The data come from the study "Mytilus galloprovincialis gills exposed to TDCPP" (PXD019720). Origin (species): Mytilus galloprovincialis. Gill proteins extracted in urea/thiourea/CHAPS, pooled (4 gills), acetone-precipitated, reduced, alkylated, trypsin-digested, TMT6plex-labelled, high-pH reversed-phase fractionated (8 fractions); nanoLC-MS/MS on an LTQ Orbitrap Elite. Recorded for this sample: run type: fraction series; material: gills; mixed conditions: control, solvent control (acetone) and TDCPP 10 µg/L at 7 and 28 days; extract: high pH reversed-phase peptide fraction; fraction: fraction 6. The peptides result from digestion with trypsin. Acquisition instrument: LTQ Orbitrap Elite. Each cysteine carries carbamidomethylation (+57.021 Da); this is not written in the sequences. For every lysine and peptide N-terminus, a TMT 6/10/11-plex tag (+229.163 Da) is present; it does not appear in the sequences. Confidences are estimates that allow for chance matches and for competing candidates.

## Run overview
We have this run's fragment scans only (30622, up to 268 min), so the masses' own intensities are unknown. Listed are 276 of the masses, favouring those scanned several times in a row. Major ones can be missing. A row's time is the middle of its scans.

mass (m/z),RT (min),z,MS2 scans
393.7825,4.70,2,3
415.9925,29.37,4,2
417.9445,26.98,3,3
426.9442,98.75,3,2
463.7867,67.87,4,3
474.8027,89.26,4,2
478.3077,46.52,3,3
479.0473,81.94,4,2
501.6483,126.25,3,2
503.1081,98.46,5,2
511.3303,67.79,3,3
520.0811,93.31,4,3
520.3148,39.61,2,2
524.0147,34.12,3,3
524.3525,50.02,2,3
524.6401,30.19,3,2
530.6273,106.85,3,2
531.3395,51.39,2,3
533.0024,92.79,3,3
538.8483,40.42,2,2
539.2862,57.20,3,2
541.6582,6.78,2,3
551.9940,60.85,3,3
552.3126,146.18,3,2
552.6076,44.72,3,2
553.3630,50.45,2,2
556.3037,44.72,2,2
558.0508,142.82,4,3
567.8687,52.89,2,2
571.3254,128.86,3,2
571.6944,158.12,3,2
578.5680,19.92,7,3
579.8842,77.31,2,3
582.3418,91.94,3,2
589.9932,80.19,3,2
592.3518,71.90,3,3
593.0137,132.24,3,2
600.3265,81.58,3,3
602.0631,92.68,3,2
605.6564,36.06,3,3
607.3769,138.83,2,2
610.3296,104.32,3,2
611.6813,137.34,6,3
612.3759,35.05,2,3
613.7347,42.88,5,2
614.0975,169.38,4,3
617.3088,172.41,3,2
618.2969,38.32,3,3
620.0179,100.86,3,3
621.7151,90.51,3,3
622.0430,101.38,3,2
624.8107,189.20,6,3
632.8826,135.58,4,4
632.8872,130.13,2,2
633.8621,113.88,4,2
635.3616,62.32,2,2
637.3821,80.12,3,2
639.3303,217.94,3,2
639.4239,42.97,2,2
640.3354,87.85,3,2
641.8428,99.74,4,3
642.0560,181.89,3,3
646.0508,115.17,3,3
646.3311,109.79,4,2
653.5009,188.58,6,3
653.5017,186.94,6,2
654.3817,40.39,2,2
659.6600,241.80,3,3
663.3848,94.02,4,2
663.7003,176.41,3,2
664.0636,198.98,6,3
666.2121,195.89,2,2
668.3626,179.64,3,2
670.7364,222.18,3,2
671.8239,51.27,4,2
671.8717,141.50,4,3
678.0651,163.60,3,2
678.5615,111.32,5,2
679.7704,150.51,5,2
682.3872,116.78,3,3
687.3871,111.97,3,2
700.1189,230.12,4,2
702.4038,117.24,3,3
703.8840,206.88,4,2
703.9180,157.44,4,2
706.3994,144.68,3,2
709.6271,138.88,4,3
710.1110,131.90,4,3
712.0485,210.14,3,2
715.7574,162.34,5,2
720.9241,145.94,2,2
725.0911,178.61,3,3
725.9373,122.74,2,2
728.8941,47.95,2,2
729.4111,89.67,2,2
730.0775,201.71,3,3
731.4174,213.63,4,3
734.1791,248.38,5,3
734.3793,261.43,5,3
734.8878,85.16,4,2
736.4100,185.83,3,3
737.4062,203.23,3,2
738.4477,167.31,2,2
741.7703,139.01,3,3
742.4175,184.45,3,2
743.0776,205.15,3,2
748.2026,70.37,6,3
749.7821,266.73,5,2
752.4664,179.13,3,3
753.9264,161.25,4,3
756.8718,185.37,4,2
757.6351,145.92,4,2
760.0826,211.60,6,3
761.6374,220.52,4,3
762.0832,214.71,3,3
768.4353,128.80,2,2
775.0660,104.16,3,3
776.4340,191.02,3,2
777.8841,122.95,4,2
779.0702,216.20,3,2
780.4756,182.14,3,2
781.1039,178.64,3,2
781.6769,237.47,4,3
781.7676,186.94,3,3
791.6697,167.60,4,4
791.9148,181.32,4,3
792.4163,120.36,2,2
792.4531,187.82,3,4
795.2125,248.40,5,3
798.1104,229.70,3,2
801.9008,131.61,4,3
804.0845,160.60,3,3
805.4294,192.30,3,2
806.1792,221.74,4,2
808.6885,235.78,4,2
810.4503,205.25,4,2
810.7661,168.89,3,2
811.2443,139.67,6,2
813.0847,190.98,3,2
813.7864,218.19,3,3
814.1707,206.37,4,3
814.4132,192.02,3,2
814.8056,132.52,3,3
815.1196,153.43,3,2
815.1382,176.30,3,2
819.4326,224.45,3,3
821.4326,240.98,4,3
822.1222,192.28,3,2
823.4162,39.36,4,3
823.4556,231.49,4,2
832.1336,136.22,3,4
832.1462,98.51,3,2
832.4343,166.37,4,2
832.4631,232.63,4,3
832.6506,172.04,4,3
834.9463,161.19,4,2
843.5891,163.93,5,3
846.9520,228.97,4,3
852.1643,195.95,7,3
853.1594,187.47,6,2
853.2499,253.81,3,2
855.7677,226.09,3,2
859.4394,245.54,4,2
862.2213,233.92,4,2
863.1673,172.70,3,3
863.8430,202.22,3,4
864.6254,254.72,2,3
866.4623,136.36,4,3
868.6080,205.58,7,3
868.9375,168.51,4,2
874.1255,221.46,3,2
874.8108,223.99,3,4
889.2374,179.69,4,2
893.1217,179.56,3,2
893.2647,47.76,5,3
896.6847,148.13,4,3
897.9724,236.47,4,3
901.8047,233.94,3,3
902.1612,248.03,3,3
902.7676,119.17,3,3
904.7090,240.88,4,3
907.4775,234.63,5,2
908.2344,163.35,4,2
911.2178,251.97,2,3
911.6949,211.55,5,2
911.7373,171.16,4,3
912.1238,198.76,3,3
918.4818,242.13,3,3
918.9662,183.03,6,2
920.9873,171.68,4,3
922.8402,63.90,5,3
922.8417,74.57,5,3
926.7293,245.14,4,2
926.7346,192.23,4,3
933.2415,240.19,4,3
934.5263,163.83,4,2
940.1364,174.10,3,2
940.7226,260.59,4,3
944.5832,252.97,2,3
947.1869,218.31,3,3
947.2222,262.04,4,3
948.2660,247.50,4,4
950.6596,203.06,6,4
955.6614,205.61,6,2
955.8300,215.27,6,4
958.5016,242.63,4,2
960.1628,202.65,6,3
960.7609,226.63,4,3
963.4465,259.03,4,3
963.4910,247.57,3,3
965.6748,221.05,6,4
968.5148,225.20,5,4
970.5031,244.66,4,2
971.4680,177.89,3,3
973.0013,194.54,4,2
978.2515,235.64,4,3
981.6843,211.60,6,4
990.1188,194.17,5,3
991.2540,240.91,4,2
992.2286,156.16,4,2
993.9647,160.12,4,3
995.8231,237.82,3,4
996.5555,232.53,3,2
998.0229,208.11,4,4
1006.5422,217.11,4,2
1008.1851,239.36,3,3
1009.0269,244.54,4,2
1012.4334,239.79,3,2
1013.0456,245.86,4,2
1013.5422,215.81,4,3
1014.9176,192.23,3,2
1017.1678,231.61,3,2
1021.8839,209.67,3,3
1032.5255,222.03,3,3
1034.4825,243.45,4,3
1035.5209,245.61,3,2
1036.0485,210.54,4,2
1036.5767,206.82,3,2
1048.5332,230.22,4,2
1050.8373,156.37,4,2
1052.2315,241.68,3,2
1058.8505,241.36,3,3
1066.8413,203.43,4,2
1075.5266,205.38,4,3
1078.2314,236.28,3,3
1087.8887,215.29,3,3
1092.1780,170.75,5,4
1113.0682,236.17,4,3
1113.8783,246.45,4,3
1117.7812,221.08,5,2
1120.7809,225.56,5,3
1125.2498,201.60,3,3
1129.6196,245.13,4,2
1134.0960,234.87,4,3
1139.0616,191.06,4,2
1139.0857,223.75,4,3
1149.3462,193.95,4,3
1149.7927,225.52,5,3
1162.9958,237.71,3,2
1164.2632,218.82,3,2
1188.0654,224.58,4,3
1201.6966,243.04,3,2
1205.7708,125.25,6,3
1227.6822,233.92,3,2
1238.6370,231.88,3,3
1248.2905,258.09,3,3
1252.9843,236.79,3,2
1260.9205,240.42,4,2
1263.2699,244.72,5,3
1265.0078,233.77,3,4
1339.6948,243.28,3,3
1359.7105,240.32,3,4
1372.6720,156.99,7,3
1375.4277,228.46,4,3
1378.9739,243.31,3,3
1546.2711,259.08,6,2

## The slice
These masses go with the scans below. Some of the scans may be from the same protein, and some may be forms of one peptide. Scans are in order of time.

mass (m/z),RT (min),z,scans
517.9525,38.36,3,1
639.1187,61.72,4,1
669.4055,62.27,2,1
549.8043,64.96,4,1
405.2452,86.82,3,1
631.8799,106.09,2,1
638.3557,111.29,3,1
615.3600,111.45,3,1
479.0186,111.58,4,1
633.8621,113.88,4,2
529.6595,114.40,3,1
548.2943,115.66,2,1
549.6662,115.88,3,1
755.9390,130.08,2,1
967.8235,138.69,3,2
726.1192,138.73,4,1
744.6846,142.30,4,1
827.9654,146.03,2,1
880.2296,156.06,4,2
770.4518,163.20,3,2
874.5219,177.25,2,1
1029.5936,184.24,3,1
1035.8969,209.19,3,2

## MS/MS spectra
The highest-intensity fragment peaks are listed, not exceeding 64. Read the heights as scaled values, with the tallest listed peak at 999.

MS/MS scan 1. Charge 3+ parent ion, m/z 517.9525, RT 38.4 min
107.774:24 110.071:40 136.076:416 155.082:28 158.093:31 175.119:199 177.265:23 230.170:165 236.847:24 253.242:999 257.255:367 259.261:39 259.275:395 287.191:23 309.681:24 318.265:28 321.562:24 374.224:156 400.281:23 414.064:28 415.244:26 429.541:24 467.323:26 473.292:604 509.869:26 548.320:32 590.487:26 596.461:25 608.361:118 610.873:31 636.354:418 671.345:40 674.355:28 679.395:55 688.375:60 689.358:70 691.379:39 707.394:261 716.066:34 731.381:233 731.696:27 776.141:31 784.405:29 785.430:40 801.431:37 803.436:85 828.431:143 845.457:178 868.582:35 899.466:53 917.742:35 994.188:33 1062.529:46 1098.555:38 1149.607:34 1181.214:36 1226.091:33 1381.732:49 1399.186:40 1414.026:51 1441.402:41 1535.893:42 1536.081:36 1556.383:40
Identified fragments:
175.119: y(1) +R
691.379: y(6)
845.457: y(8) +PG
287.191: b(1) +G
374.224: b(2) +S
473.292: b(3) +V
636.354: b(4) +Y
707.394: b(5) +A
689.358: b(12)^2
158.093: y(1)-NH3
415.244: y(3)-NH3
674.355: y(6)-NH3
731.381: y(7)-NH3
828.431: y(8)-NH3
899.466: y(9)-NH3
1062.529: y(10)-NH3
608.361: a(4)
679.395: a(5)
155.082: int(PG)
136.076: immonium Y
230.170: cleaved tag
Proposed peptide: GSVYAPGGTTTRR [confident, 99%]

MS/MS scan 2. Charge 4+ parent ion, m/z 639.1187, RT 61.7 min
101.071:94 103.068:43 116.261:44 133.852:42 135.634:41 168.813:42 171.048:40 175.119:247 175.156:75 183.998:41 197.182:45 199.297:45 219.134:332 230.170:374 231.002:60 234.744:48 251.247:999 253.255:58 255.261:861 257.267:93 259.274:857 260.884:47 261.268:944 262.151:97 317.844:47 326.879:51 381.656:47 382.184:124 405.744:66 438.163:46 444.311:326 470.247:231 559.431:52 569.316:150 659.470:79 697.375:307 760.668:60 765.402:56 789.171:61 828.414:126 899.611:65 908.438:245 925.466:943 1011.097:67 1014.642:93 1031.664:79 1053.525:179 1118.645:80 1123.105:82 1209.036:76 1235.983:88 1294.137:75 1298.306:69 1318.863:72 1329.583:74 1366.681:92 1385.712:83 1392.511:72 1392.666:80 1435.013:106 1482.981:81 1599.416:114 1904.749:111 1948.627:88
Identified fragments:
175.119: y(1) +R
262.151: y(2) +S
470.247: y(4) +AH
569.316: y(5) +V
697.375: y(6) +Q
828.414: y(7) +M
925.466: y(8) +P
1053.525: y(9) +Q
899.611: b(4)
1014.642: b(5) +D
382.184: y(3)-NH3
908.438: y(8)-NH3
559.431: a(1)
101.071: immonium Q
230.170: cleaved tag
Proposed peptide: KAIQDKEQPMQVAHSR [confident, 99%]

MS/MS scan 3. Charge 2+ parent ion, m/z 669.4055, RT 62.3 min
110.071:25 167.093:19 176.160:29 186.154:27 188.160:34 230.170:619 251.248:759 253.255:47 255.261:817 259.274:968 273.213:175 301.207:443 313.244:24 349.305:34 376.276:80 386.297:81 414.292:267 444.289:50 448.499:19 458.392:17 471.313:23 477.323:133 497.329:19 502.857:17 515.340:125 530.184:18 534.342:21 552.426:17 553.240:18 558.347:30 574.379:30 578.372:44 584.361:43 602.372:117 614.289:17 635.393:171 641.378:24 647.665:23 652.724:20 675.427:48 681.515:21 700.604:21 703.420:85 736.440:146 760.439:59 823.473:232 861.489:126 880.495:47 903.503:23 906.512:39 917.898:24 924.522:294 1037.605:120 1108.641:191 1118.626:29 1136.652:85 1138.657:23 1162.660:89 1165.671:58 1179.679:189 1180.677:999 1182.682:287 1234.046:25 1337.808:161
Identified fragments:
376.276: y(1) +K
477.323: y(2) +T
578.372: y(3) +T
635.393: y(4) +G
736.440: y(5) +T
823.473: y(6) +S
924.522: y(7) +T
1037.605: y(8) +I
301.207: b(1) +A
414.292: b(2) +I
515.340: b(3) +T
602.372: b(4) +S
703.420: b(5) +T
760.439: b(6) +G
861.489: b(7) +T
906.512: y(7)-H2O
497.329: b(3)-H2O
584.361: b(4)-H2O
273.213: a(1)
386.297: a(2)
574.379: a(4)
675.427: a(5)
1337.808: p
230.170: cleaved tag
Proposed peptide: AITSTGTTK [confident, 99%]

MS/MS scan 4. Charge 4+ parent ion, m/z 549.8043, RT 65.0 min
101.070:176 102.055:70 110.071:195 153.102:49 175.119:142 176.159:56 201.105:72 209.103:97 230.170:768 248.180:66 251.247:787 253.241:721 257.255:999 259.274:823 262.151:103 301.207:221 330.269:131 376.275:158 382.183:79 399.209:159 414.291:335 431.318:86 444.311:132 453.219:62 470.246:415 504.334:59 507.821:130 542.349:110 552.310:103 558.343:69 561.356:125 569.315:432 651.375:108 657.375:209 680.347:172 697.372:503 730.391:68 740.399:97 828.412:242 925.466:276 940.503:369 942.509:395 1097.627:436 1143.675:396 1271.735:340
Against scan 2, this peptide measures about 357.26 Da lighter. Shared peaks include that scan's y(1), y(2), y(4), y(5), y(6), y(7) and y(8). Shifted by that mass: that scan's b(4) to 542.349 (b(3) here), b(5) to 657.375 (b(4) here).
Identified fragments:
175.119: y(1) +R
262.151: y(2) +S
399.209: y(3) +H
470.246: y(4) +A
569.315: y(5) +V
697.372: y(6) +Q
828.412: y(7) +M
925.466: y(8) +P
301.207: b(1) +A
414.291: b(2) +I
542.349: b(3) +Q
657.375: b(4) +D
507.821: b(5)^2 +K
1143.675: b(6) +E
1271.735: b(7) +Q
382.183: y(3)-NH3
453.219: y(4)-NH3
680.347: y(6)-NH3
730.391: int(QDKE)
101.070: immonium Q
102.055: immonium E
110.071: immonium H
230.170: cleaved tag
Proposed peptide: AIQDKEQPMQVAHSR [confident, 99%]

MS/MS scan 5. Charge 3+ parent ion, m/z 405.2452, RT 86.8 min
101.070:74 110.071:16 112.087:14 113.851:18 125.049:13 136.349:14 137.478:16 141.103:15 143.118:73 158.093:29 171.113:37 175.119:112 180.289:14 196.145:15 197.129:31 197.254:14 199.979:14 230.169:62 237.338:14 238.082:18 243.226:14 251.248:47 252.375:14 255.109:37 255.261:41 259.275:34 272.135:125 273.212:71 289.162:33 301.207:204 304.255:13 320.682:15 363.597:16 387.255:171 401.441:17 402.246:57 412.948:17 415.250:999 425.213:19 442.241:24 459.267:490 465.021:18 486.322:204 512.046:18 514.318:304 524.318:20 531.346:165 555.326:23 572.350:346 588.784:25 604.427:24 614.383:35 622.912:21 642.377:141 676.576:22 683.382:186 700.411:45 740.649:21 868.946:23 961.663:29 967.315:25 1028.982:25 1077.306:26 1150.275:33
Identified fragments:
175.119: y(1) +R
289.162: y(2) +N
402.246: y(3) +L
459.267: y(4) +G
572.350: y(5) +L
700.411: y(6) +Q
301.207: b(1) +A
415.250: b(2) +N
514.318: b(3) +V
642.377: b(4) +Q
158.093: y(1)-NH3
272.135: y(2)-NH3
442.241: y(4)-NH3
555.326: y(5)-NH3
683.382: y(6)-NH3
273.212: a(1)
387.255: a(2)
486.322: a(3)
614.383: a(4)
143.118: int(LG-CO)
171.113: int(LG)
101.070: immonium Q
112.087: immonium R-NH3
230.169: cleaved tag
Proposed peptide: ANVQLGLNR [confident, 99%]

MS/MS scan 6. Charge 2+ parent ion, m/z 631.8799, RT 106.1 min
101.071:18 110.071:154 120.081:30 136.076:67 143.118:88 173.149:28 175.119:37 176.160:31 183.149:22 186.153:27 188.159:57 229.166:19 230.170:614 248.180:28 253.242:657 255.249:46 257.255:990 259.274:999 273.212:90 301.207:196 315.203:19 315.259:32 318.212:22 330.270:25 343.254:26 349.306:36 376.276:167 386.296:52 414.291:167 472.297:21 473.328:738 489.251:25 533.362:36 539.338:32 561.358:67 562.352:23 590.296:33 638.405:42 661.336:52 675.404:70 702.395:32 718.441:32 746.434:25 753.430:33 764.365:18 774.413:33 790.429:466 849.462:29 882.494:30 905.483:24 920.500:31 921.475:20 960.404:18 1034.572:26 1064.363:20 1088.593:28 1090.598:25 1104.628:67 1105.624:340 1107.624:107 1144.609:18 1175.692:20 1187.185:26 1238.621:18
Identified fragments:
376.276: y(1) +K
473.328: y(2) +P
702.395: y(4) +ND
849.462: y(5) +F
301.207: b(1) +A
414.291: b(2) +L
561.358: b(3) +F
675.404: b(4) +N
790.429: b(5) +D
273.212: a(1)
386.296: a(2)
533.362: a(3)
120.081: immonium F
230.170: cleaved tag
Proposed peptide: ALFNDPK [confident, 98%]

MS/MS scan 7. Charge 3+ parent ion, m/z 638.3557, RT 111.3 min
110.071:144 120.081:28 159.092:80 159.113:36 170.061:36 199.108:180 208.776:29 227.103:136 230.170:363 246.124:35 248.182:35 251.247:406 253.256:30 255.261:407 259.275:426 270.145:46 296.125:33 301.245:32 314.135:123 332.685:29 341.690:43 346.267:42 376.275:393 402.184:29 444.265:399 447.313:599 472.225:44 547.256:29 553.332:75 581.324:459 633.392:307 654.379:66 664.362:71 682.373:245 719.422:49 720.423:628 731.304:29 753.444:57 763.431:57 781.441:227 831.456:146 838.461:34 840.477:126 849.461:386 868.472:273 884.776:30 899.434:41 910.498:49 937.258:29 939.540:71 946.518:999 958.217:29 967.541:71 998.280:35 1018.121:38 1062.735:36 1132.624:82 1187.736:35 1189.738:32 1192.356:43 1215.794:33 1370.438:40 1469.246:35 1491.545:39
Identified fragments:
376.275: y(1) +K
447.313: y(2) +A
633.392: y(3) +W
720.423: y(4) +S
849.461: y(5) +E
946.518: y(6) +P
1132.624: y(8) +SV
444.265: b(2) +VD
581.324: b(3) +H
682.373: b(4) +T
341.690: b(4)^2
781.441: b(5) +V
868.472: b(6) +S
967.541: b(7) +V
831.456: y(5)-H2O
664.362: b(4)-H2O
332.685: b(4)-H2O^2
763.431: b(5)-H2O
301.245: a(1)
553.332: a(3)
654.379: a(4)
753.444: a(5)
840.477: a(6)
939.540: a(7)
199.108: int(PE-CO)
227.103: int(PE)
296.125: int(PES-H2O)
314.135: int(PES)
110.071: immonium H
159.092: immonium W
230.170: cleaved tag
Proposed peptide: VDHTVSVPESWAK [confident, 99%]

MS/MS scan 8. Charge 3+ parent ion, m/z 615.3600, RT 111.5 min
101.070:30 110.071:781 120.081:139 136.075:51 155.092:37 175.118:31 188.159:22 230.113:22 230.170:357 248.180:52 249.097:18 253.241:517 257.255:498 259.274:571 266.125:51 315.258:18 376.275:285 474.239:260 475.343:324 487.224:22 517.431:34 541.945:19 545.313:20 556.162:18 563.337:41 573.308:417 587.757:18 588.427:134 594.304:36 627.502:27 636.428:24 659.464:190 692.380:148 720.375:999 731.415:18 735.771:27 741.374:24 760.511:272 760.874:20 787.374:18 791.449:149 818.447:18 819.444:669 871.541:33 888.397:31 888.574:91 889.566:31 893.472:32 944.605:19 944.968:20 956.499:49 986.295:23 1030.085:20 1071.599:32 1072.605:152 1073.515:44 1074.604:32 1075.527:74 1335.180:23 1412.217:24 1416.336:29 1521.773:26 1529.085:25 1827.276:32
Identified fragments:
376.275: y(1) +K
475.343: y(2) +V
588.427: y(3) +I
659.464: y(4) +A
760.511: y(5) +T
888.574: y(6) +Q
474.239: b(2) +ED
573.308: b(3) +V
720.375: b(4) +F
819.444: b(5) +V
956.499: b(6) +H
871.541: y(6)-NH3
545.313: a(3)
692.380: a(4)
791.449: a(5)
230.113: int(QT)
266.125: int(HQ)
101.070: immonium Q
110.071: immonium H
120.081: immonium F
230.170: cleaved tag
Proposed peptide: EDVFVHQTAIVK [confident, 99%]

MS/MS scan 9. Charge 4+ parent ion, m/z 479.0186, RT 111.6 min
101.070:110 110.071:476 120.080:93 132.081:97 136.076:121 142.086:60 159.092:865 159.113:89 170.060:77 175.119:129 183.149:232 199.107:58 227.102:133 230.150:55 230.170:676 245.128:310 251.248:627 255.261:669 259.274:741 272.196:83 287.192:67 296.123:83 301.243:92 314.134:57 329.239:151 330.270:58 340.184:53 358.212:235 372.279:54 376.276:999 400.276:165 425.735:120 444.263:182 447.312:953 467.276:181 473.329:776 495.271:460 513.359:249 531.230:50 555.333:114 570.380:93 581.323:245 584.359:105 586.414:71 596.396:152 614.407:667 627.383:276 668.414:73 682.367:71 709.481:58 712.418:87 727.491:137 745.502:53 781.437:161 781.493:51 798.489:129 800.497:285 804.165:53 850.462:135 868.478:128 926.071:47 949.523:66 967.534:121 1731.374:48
Same neutral mass as scan 7, at another charge and at about the same time. Shared peaks include that scan's b(2), b(3), b(4), b(5), b(6), b(7), y(1) and y(2).
Identified fragments:
376.276: y(1) +K
447.312: y(2) +A
329.239: b(1) +V
444.263: b(2) +D
581.323: b(3) +H
682.367: b(4) +T
781.437: b(5) +V
868.478: b(6) +S
967.534: b(7) +V
850.462: b(6)-H2O
425.735: b(6)-H2O^2
949.523: b(7)-H2O
301.243: a(1)
296.123: int(PES-H2O)
314.134: int(PES)
110.071: immonium H
159.092: immonium W
230.170: cleaved tag
Proposed peptide: VDHTVSVPESWAK [confident, 99%]

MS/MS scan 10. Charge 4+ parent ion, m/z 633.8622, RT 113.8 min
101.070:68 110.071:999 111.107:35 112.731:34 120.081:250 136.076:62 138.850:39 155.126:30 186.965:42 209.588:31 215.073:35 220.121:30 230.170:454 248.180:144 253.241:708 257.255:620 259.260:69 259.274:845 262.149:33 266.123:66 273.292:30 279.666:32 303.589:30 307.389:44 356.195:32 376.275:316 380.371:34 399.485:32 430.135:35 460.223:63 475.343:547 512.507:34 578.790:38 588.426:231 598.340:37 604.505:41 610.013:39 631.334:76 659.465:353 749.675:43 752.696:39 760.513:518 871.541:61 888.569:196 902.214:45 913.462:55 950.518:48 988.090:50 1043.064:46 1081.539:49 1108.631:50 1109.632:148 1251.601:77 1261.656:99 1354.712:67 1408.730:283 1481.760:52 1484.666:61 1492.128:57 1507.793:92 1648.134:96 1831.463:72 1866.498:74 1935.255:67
Compared with scan 8, this peptide measures about 688.36 Da heavier. Recurring here: scan 8's y(1), y(2), y(3), y(4), y(5) and y(6). Shifted by that mass: that scan's b(3) to 1261.656 (b(7) here), b(4) to 1408.730 (b(8) here), b(5) to 1507.793 (b(9) here).
Identified fragments:
376.275: y(1) +K
475.343: y(2) +V
588.426: y(3) +I
659.465: y(4) +A
760.513: y(5) +T
888.569: y(6) +Q
460.223: b(2) +DD
1261.656: b(7)
631.334: b(7)^2
1408.730: b(8) +F
1507.793: b(9) +V
871.541: y(6)-NH3
266.123: int(HQ)
101.070: immonium Q
110.071: immonium H
120.081: immonium F
230.170: cleaved tag
Proposed peptide: DDTKEDVFVHQTAIVK [confident, 99%]

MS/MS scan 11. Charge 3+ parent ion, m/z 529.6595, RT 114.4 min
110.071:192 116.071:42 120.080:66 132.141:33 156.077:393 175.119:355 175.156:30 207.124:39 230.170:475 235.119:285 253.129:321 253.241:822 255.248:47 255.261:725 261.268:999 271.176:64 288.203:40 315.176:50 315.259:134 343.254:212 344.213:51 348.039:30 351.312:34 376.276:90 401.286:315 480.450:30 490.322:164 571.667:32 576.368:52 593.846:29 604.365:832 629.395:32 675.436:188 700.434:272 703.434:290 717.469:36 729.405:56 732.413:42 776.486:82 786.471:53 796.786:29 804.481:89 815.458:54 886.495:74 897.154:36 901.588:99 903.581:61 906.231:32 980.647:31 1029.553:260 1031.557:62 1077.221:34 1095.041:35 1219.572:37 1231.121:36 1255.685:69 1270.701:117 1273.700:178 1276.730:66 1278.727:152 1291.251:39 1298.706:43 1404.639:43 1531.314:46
Identified fragments:
175.119: y(1) +R
288.203: y(2) +L
401.286: y(3) +I
629.395: y(5) +LD
700.434: y(6) +A
815.458: y(7) +D
886.495: y(8) +A
344.213: b(1) +N
593.846: b(7)^2
271.176: y(2)-NH3
230.170: cleaved tag
Proposed peptide: NKADALDILR [probable, 90%]

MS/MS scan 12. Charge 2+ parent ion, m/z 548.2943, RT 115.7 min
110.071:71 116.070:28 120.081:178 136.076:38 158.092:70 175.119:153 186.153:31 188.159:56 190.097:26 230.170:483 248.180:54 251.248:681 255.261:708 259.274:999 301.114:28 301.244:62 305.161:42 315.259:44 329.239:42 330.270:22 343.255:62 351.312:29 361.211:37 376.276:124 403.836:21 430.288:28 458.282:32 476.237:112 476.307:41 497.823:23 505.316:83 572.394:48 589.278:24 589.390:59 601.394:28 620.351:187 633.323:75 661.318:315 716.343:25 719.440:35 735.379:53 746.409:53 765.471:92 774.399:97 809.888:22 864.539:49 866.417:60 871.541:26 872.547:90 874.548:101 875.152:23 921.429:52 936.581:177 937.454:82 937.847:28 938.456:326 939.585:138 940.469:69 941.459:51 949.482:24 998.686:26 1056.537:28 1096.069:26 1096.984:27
Identified fragments:
175.119: y(1) +R
620.351: y(5)
735.379: y(6) +D
361.211: b(1) +M
476.237: b(2) +D
661.318: b(4) +AN
774.399: b(5) +L
158.092: y(1)-NH3
305.161: y(2)-NH3
633.323: a(4)
746.409: a(5)
120.081: immonium F
230.170: cleaved tag
Proposed peptide: MDANLFR [probable, 95%]

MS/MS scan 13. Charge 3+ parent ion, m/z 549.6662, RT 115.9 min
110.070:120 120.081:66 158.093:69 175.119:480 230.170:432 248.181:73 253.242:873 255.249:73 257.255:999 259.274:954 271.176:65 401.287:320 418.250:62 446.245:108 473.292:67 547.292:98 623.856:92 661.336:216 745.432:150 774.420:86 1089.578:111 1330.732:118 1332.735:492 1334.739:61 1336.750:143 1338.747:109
Identified fragments:
175.119: y(1) +R
401.287: y(3) +LL
446.245: b(2) +SE
547.292: b(3) +T
661.336: b(4) +N
774.420: b(5) +I
623.856: b(7)^2 +KD
158.093: y(1)-NH3
271.176: y(2)-NH3
418.250: a(2)
230.170: cleaved tag
Proposed peptide: SETNIKDLLR [confident, 99%]

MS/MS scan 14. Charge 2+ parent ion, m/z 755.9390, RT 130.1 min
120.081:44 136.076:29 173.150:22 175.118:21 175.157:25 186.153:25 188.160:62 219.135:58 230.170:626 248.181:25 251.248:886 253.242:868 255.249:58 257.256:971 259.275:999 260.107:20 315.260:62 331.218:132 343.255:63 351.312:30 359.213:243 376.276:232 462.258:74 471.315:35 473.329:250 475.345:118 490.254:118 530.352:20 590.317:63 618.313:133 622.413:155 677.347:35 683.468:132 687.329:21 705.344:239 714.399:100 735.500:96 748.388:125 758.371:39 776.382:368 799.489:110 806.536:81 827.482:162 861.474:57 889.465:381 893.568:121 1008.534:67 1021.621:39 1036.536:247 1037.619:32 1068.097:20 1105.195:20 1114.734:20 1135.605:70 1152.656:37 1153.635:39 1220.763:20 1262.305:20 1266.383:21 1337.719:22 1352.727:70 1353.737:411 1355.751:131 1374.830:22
Identified fragments:
376.276: y(1) +K
475.345: y(2) +V
622.413: y(3) +F
735.500: y(4) +L
806.536: y(5) +A
893.568: y(6) +S
1021.621: y(7) +Q
1152.656: y(8) +M
359.213: b(1) +E
490.254: b(2) +M
618.313: b(3) +Q
705.344: b(4) +S
776.382: b(5) +A
889.465: b(6) +L
1036.536: b(7) +F
1135.605: b(8) +V
687.329: b(4)-H2O
758.371: b(5)-H2O
331.218: a(1)
462.258: a(2)
590.317: a(3)
677.347: a(4)
748.388: a(5)
861.474: a(6)
1008.534: a(7)
120.081: immonium F
230.170: cleaved tag
Proposed peptide: EMQSALFVK [confident, 99%]
Likely co-fragmented peptide: IQGEGLPLPK [z=2] - b(2) 471.315, y(2) 473.329, y(4) 683.468, b(5) 714.399, b(6) 827.482, b(8) 1037.619

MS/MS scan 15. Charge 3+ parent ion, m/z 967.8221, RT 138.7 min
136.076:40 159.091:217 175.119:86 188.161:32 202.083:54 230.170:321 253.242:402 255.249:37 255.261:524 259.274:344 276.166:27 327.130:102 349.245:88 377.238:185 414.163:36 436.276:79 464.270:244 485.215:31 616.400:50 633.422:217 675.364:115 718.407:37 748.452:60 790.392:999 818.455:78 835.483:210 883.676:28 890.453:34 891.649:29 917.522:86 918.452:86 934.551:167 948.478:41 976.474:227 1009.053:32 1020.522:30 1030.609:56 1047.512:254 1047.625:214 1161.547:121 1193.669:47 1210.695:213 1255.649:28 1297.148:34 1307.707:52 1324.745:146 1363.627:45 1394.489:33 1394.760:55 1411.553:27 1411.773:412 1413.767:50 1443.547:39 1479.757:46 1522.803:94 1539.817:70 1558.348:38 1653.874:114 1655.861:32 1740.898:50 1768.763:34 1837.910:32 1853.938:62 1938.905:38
Identified fragments:
175.119: y(1) +R
276.166: y(2) +T
633.422: y(3) +K
748.452: y(4) +D
835.483: y(5) +S
934.551: y(6) +V
1047.625: y(7) +L
1210.695: y(8) +Y
1324.745: y(9) +N
1411.773: y(10) +S
1539.817: y(11) +Q
1653.874: y(12) +N
1740.898: y(13) +S
377.238: b(1) +F
464.270: b(2) +S
675.364: b(4) +PN
790.392: b(5) +D
976.474: b(6) +W
1047.512: b(7) +A
1161.547: b(8) +N
616.400: y(3)-NH3
818.455: y(5)-NH3
917.522: y(6)-NH3
1030.609: y(7)-NH3
1193.669: y(8)-NH3
1307.707: y(9)-NH3
1394.760: y(10)-NH3
1522.803: y(11)-NH3
1837.910: y(14)-NH3
349.245: a(1)
436.276: a(2)
948.478: a(6)
202.083: int(NS)
327.130: int(PND)
414.163: int(SPND)
136.076: immonium Y
159.091: immonium W
230.170: cleaved tag
Proposed peptide: FSPNDWANSNQSNYLVSDKTR [confident, 99%]

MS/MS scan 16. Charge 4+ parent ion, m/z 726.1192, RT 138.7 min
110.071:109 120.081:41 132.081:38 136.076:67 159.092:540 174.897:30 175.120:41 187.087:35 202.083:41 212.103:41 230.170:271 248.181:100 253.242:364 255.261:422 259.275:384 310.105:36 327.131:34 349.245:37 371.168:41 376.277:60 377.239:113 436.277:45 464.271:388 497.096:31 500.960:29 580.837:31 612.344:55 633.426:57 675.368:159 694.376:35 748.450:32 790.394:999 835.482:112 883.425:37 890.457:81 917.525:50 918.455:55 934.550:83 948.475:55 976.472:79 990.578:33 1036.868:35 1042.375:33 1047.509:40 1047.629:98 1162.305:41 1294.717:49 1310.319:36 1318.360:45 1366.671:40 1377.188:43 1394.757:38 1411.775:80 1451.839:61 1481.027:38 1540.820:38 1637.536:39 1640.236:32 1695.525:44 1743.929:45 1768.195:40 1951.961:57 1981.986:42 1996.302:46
Same neutral mass as scan 15, in a different charge state and at about the same time. The peaks in common include scan 15's b(7), y(1), y(3), y(4), y(5), y(6), y(7) and y(10).
Identified fragments:
175.120: y(1) +R
633.426: y(3) +KT
748.450: y(4) +D
835.482: y(5) +S
934.550: y(6) +V
1047.629: y(7) +L
1411.775: y(10) +SNY
377.239: b(1) +F
464.271: b(2) +S
675.368: b(4) +PN
790.394: b(5) +D
976.472: b(6) +W
1047.509: b(7) +A
917.525: y(6)-NH3
1394.757: y(10)-NH3
349.245: a(1)
436.277: a(2)
948.475: a(6)
202.083: int(NS)
212.103: int(PN)
327.131: int(PND)
120.081: immonium F
136.076: immonium Y
159.092: immonium W
230.170: cleaved tag
Proposed peptide: FSPNDWANSNQSNYLVSDKTR [confident, 99%]

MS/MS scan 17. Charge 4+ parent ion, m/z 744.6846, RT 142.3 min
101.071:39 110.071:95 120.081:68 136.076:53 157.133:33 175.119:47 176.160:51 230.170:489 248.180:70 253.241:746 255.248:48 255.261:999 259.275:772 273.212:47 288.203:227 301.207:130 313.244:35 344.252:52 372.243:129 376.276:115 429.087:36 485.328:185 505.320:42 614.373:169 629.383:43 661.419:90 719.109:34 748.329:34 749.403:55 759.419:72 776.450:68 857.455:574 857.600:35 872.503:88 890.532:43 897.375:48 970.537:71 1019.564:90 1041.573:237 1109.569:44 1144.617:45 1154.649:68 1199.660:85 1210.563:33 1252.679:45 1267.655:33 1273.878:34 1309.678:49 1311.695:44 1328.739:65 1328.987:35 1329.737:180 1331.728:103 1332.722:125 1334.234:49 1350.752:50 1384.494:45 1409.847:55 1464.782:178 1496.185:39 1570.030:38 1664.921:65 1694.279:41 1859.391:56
Identified fragments:
376.276: y(1) +K
505.320: y(2) +E
661.419: y(3) +R
776.450: y(4) +D
1350.752: y(9)
1464.782: y(10) +N
301.207: b(1) +A
372.243: b(2) +A
485.328: b(3) +L
614.373: b(4) +E
857.455: b(6) +QD
970.537: b(7) +L
1041.573: b(8) +A
1154.649: b(9) +I
759.419: y(4)-NH3
872.503: y(5)-NH3
1019.564: y(6)-NH3
1329.737: y(19)-NH3^2
273.212: a(1)
344.252: a(2)
101.071: immonium Q
120.081: immonium F
230.170: cleaved tag
Proposed peptide: AALEQDLAIKNNSIFIDREK [confident, 99%]

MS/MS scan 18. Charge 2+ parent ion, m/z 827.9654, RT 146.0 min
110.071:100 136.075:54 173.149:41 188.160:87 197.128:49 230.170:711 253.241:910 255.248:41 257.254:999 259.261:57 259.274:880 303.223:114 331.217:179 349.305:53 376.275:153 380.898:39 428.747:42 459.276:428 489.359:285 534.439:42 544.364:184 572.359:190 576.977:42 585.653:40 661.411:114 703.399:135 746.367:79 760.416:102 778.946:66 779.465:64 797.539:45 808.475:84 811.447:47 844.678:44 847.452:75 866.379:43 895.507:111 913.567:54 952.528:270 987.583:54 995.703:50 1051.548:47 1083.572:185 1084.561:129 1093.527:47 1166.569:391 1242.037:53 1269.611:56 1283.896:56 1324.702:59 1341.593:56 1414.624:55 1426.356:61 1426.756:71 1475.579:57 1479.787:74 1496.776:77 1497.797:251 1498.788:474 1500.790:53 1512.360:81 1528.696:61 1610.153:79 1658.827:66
Identified fragments:
376.275: y(1) +K
489.359: y(2) +L
661.411: y(4) +GD
808.475: y(5) +F
895.507: y(6) +S
952.528: y(7) +G
1083.572: y(8) +M
1324.702: y(10) +QI
331.217: b(1) +T
459.276: b(2) +Q
572.359: b(3) +I
703.399: b(4) +M
760.416: b(5) +G
847.452: b(6) +S
1051.548: b(8) +FG
1166.569: b(9) +D
303.223: a(1)
544.364: a(3)
230.170: cleaved tag
Proposed peptide: TQIMGSFGDLK [confident, 99%]

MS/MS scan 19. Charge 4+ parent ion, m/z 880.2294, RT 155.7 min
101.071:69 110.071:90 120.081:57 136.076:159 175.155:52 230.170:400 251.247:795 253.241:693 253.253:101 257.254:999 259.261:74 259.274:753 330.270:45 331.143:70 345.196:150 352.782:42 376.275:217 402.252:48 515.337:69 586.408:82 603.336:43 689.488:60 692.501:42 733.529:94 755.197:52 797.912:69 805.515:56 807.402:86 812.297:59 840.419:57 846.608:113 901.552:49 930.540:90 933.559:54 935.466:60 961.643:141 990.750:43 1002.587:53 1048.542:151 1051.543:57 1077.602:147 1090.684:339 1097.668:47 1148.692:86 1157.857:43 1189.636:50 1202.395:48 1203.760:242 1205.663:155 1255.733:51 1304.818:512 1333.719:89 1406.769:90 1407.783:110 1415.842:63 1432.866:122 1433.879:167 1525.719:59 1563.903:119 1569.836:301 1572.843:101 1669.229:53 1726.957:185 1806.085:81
Identified fragments:
376.275: y(1) +K
733.529: y(2) +K
846.608: y(3) +L
961.643: y(4) +D
1090.684: y(5) +E
1203.760: y(6) +I
1304.818: y(7) +T
1432.866: y(8) +Q
1563.903: y(9) +M
1726.957: y(10) +Y
345.196: b(1) +D
930.540: b(4) +KNN
1077.602: b(5) +F
1205.663: b(6) +Q
603.336: b(6)^2
1333.719: b(7) +Q
1415.842: y(8)-NH3
331.143: int(CGI)
101.071: immonium Q
120.081: immonium F
136.076: immonium Y
230.170: cleaved tag
1433.879: y(8) isotope
Proposed peptide: DKNNFQQQCGIYMQTIEDLKK [confident, 99%]

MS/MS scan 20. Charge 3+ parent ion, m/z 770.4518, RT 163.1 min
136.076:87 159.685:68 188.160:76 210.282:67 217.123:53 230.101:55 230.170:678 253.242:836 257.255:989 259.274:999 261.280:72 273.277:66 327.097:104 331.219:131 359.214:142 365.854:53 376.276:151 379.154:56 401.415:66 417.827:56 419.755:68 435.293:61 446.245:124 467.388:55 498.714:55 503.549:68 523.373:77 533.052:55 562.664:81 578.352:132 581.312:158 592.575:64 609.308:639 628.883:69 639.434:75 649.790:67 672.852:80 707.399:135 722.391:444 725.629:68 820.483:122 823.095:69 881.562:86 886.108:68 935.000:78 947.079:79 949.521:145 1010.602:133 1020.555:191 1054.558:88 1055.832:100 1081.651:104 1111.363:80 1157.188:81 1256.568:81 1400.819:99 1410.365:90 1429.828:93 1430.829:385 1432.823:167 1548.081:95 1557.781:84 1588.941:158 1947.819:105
Identified fragments:
376.276: y(1) +K
578.352: y(3) +AM
707.399: y(4) +E
820.483: y(5) +I
949.521: y(6) +E
1020.555: y(7) +A
359.214: b(1) +E
446.245: b(2) +S
609.308: b(3) +Y
722.391: b(4) +I
331.219: a(1)
581.312: a(3)
881.562: int(PLKAEI)
136.076: immonium Y
230.170: cleaved tag
Proposed peptide: ESYIPLKAEIEAMK [confident, 99%]

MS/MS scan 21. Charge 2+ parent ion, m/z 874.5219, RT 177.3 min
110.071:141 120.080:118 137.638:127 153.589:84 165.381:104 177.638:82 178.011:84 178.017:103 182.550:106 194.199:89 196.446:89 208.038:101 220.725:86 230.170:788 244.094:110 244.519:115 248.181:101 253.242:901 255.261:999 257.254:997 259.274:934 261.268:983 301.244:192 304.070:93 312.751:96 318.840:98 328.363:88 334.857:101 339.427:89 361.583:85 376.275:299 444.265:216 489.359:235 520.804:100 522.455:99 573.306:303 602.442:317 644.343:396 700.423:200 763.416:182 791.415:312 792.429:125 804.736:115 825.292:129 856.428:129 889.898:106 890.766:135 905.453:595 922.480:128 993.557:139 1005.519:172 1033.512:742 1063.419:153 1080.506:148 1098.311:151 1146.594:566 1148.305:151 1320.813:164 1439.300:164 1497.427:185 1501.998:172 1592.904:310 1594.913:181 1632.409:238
Identified fragments:
376.275: y(1) +K
489.359: y(2) +I
602.442: y(3) +L
444.265: b(2) +VD
573.306: b(3) +E
644.343: b(4) +A
791.415: b(5) +F
905.453: b(6) +N
1033.512: b(7) +Q
1146.594: b(8) +L
301.244: a(1)
763.416: a(5)
1005.519: a(7)
120.080: immonium F
230.170: cleaved tag
Proposed peptide: VDEAFNQLLIK [confident, 99%]

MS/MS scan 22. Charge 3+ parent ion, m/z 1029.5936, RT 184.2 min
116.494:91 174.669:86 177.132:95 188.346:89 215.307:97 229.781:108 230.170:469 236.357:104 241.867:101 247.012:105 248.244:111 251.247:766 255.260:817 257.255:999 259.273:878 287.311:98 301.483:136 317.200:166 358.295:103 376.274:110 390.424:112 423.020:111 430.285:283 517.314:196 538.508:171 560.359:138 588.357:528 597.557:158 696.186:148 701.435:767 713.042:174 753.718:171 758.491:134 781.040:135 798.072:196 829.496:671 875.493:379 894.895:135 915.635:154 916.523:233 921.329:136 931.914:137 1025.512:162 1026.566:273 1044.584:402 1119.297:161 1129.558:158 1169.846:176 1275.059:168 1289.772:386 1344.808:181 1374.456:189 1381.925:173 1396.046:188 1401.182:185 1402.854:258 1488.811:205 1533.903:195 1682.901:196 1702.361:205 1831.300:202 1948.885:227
Identified fragments:
376.274: y(1) +K
875.493: y(5)
1289.772: y(7) +GK
1402.854: y(8) +I
317.200: b(1) +S
430.285: b(2) +I
517.314: b(3) +S
588.357: b(4) +A
701.435: b(5) +L
829.496: b(6) +Q
916.523: b(7) +S
1044.584: b(8) +Q
1026.566: b(8)-H2O
560.359: a(4)
230.170: cleaved tag
Proposed peptide: SISALQSQLQGDAGVIGKLEQEK [confident, 99%]

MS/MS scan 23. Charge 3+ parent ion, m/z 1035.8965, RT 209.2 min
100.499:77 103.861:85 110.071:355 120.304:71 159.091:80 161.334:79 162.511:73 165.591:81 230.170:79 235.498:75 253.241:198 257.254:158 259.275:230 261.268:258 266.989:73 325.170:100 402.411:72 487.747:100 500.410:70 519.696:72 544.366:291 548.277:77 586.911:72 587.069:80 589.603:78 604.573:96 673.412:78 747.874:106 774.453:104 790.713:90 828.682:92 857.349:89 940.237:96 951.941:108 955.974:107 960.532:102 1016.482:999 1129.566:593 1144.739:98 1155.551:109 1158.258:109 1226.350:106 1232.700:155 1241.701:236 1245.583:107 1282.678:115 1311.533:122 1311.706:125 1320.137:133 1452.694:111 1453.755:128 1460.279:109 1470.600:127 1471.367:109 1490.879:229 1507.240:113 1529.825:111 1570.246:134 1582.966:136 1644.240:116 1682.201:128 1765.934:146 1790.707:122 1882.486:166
Identified fragments:
544.366: y(3) +PAK
673.412: y(4) +E
774.453: y(5) +T
960.532: y(6) +W
1241.701: y(9) +PAI
1016.482: b(8)
1129.566: b(9) +I
1452.694: b(11) +HW
1765.934: b(14) +VLT
110.071: immonium H
159.091: immonium W
230.170: cleaved tag
Proposed peptide: GTGLDNNDIHWVLTVPAIWTEPAK [probable, 90%]

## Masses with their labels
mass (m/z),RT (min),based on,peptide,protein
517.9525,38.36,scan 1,GSVYAPGGTTTRR,IF rod domain-containing protein (A0A8B6FYZ0)
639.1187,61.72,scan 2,KAIQDKEQPMQVAHSR,Tektin (A0A8B6GHQ1)
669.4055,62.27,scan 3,AITSTGTTK,Pre-mRNA 3'-end-processing factor FIP1 (A0A8B6BW02)
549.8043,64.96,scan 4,AIQDKEQPMQVAHSR,Tektin (A0A8B6GHQ1)
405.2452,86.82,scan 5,ANVQLGLNR,Tektin (A0A8B6GHQ1)
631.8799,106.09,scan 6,ALFNDPK,Uncharacterized protein (A0A8B6D982)
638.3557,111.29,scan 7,VDHTVSVPESWAK,Tektin (A0A8B6GHQ1)
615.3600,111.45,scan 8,EDVFVHQTAIVK,Y-box-binding protein 1 (A0A8B6CIF3)
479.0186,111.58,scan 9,VDHTVSVPESWAK,Tektin (A0A8B6GHQ1)
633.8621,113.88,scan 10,DDTKEDVFVHQTAIVK,Y-box-binding protein 1 (A0A8B6CIF3)
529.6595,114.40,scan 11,NKADALDILR,Uncharacterized protein (A0A8B6D982)
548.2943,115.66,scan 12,MDANLFR,Uncharacterized protein (A0A8B6D982)
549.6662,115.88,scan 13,SETNIKDLLR,IF rod domain-containing protein (A0A8B6FYZ0)
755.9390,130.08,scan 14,EMQSALFVK,IF rod domain-containing protein (A0A8B6FYZ0)
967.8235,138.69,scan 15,FSPNDWANSNQSNYLVSDKTR,Tektin (A0A8B6GHQ1)
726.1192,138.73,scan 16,FSPNDWANSNQSNYLVSDKTR,Tektin (A0A8B6GHQ1)
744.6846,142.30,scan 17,AALEQDLAIKNNSIFIDREK,Tektin (A0A8B6GHQ1)
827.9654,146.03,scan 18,TQIMGSFGDLK,IF rod domain-containing protein (A0A8B6FYZ0)
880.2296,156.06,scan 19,DKNNFQQQCGIYMQTIEDLKK,IF rod domain-containing protein (A0A8B6FYZ0)
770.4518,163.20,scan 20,ESYIPLKAEIEAMK,IF rod domain-containing protein (A0A8B6FYZ0)
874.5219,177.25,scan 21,VDEAFNQLLIK,Uncharacterized protein (A0A8B6D982)
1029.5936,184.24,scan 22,SISALQSQLQGDAGVIGKLEQEK,IF rod domain-containing protein (A0A8B6FYZ0)
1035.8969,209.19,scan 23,GTGLDNNDIHWVLTVPAIWTEPAK,Uncharacterized protein (A0A8B6D982)

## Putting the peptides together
- Scans 1, 13, 14, 18, 19, 20 and 22: 7 peptides of IF rod domain-containing protein (MGAL_10B045472, A0A8B6FYZ0). These scans cover residues 170-190, 313-322, 346-379, 423-431, 440-453 and 502-514 of its 519 residues.
- Scans 2, 4, 5, 7, 9, 15, 16 and 17: 6 peptides of Tektin (MGAL_10B026084, A0A8B6GHQ1). These scans cover residues 146-166, 292-300, 342-354, 436-451 and 505-524 of its 541 residues.
- Scans 6, 11, 12, 21 and 23: 5 peptides of Uncharacterized protein (MGAL_10B071818, A0A8B6D982). These scans cover residues 145-168, 264-274, 288-297 and 356-369 of its 580 residues.
- Scans 8 and 10: 2 peptides of Y-box-binding protein 1 (MGAL_10B092435, A0A8B6CIF3). These scans cover residues 42-57 of its 284 residues.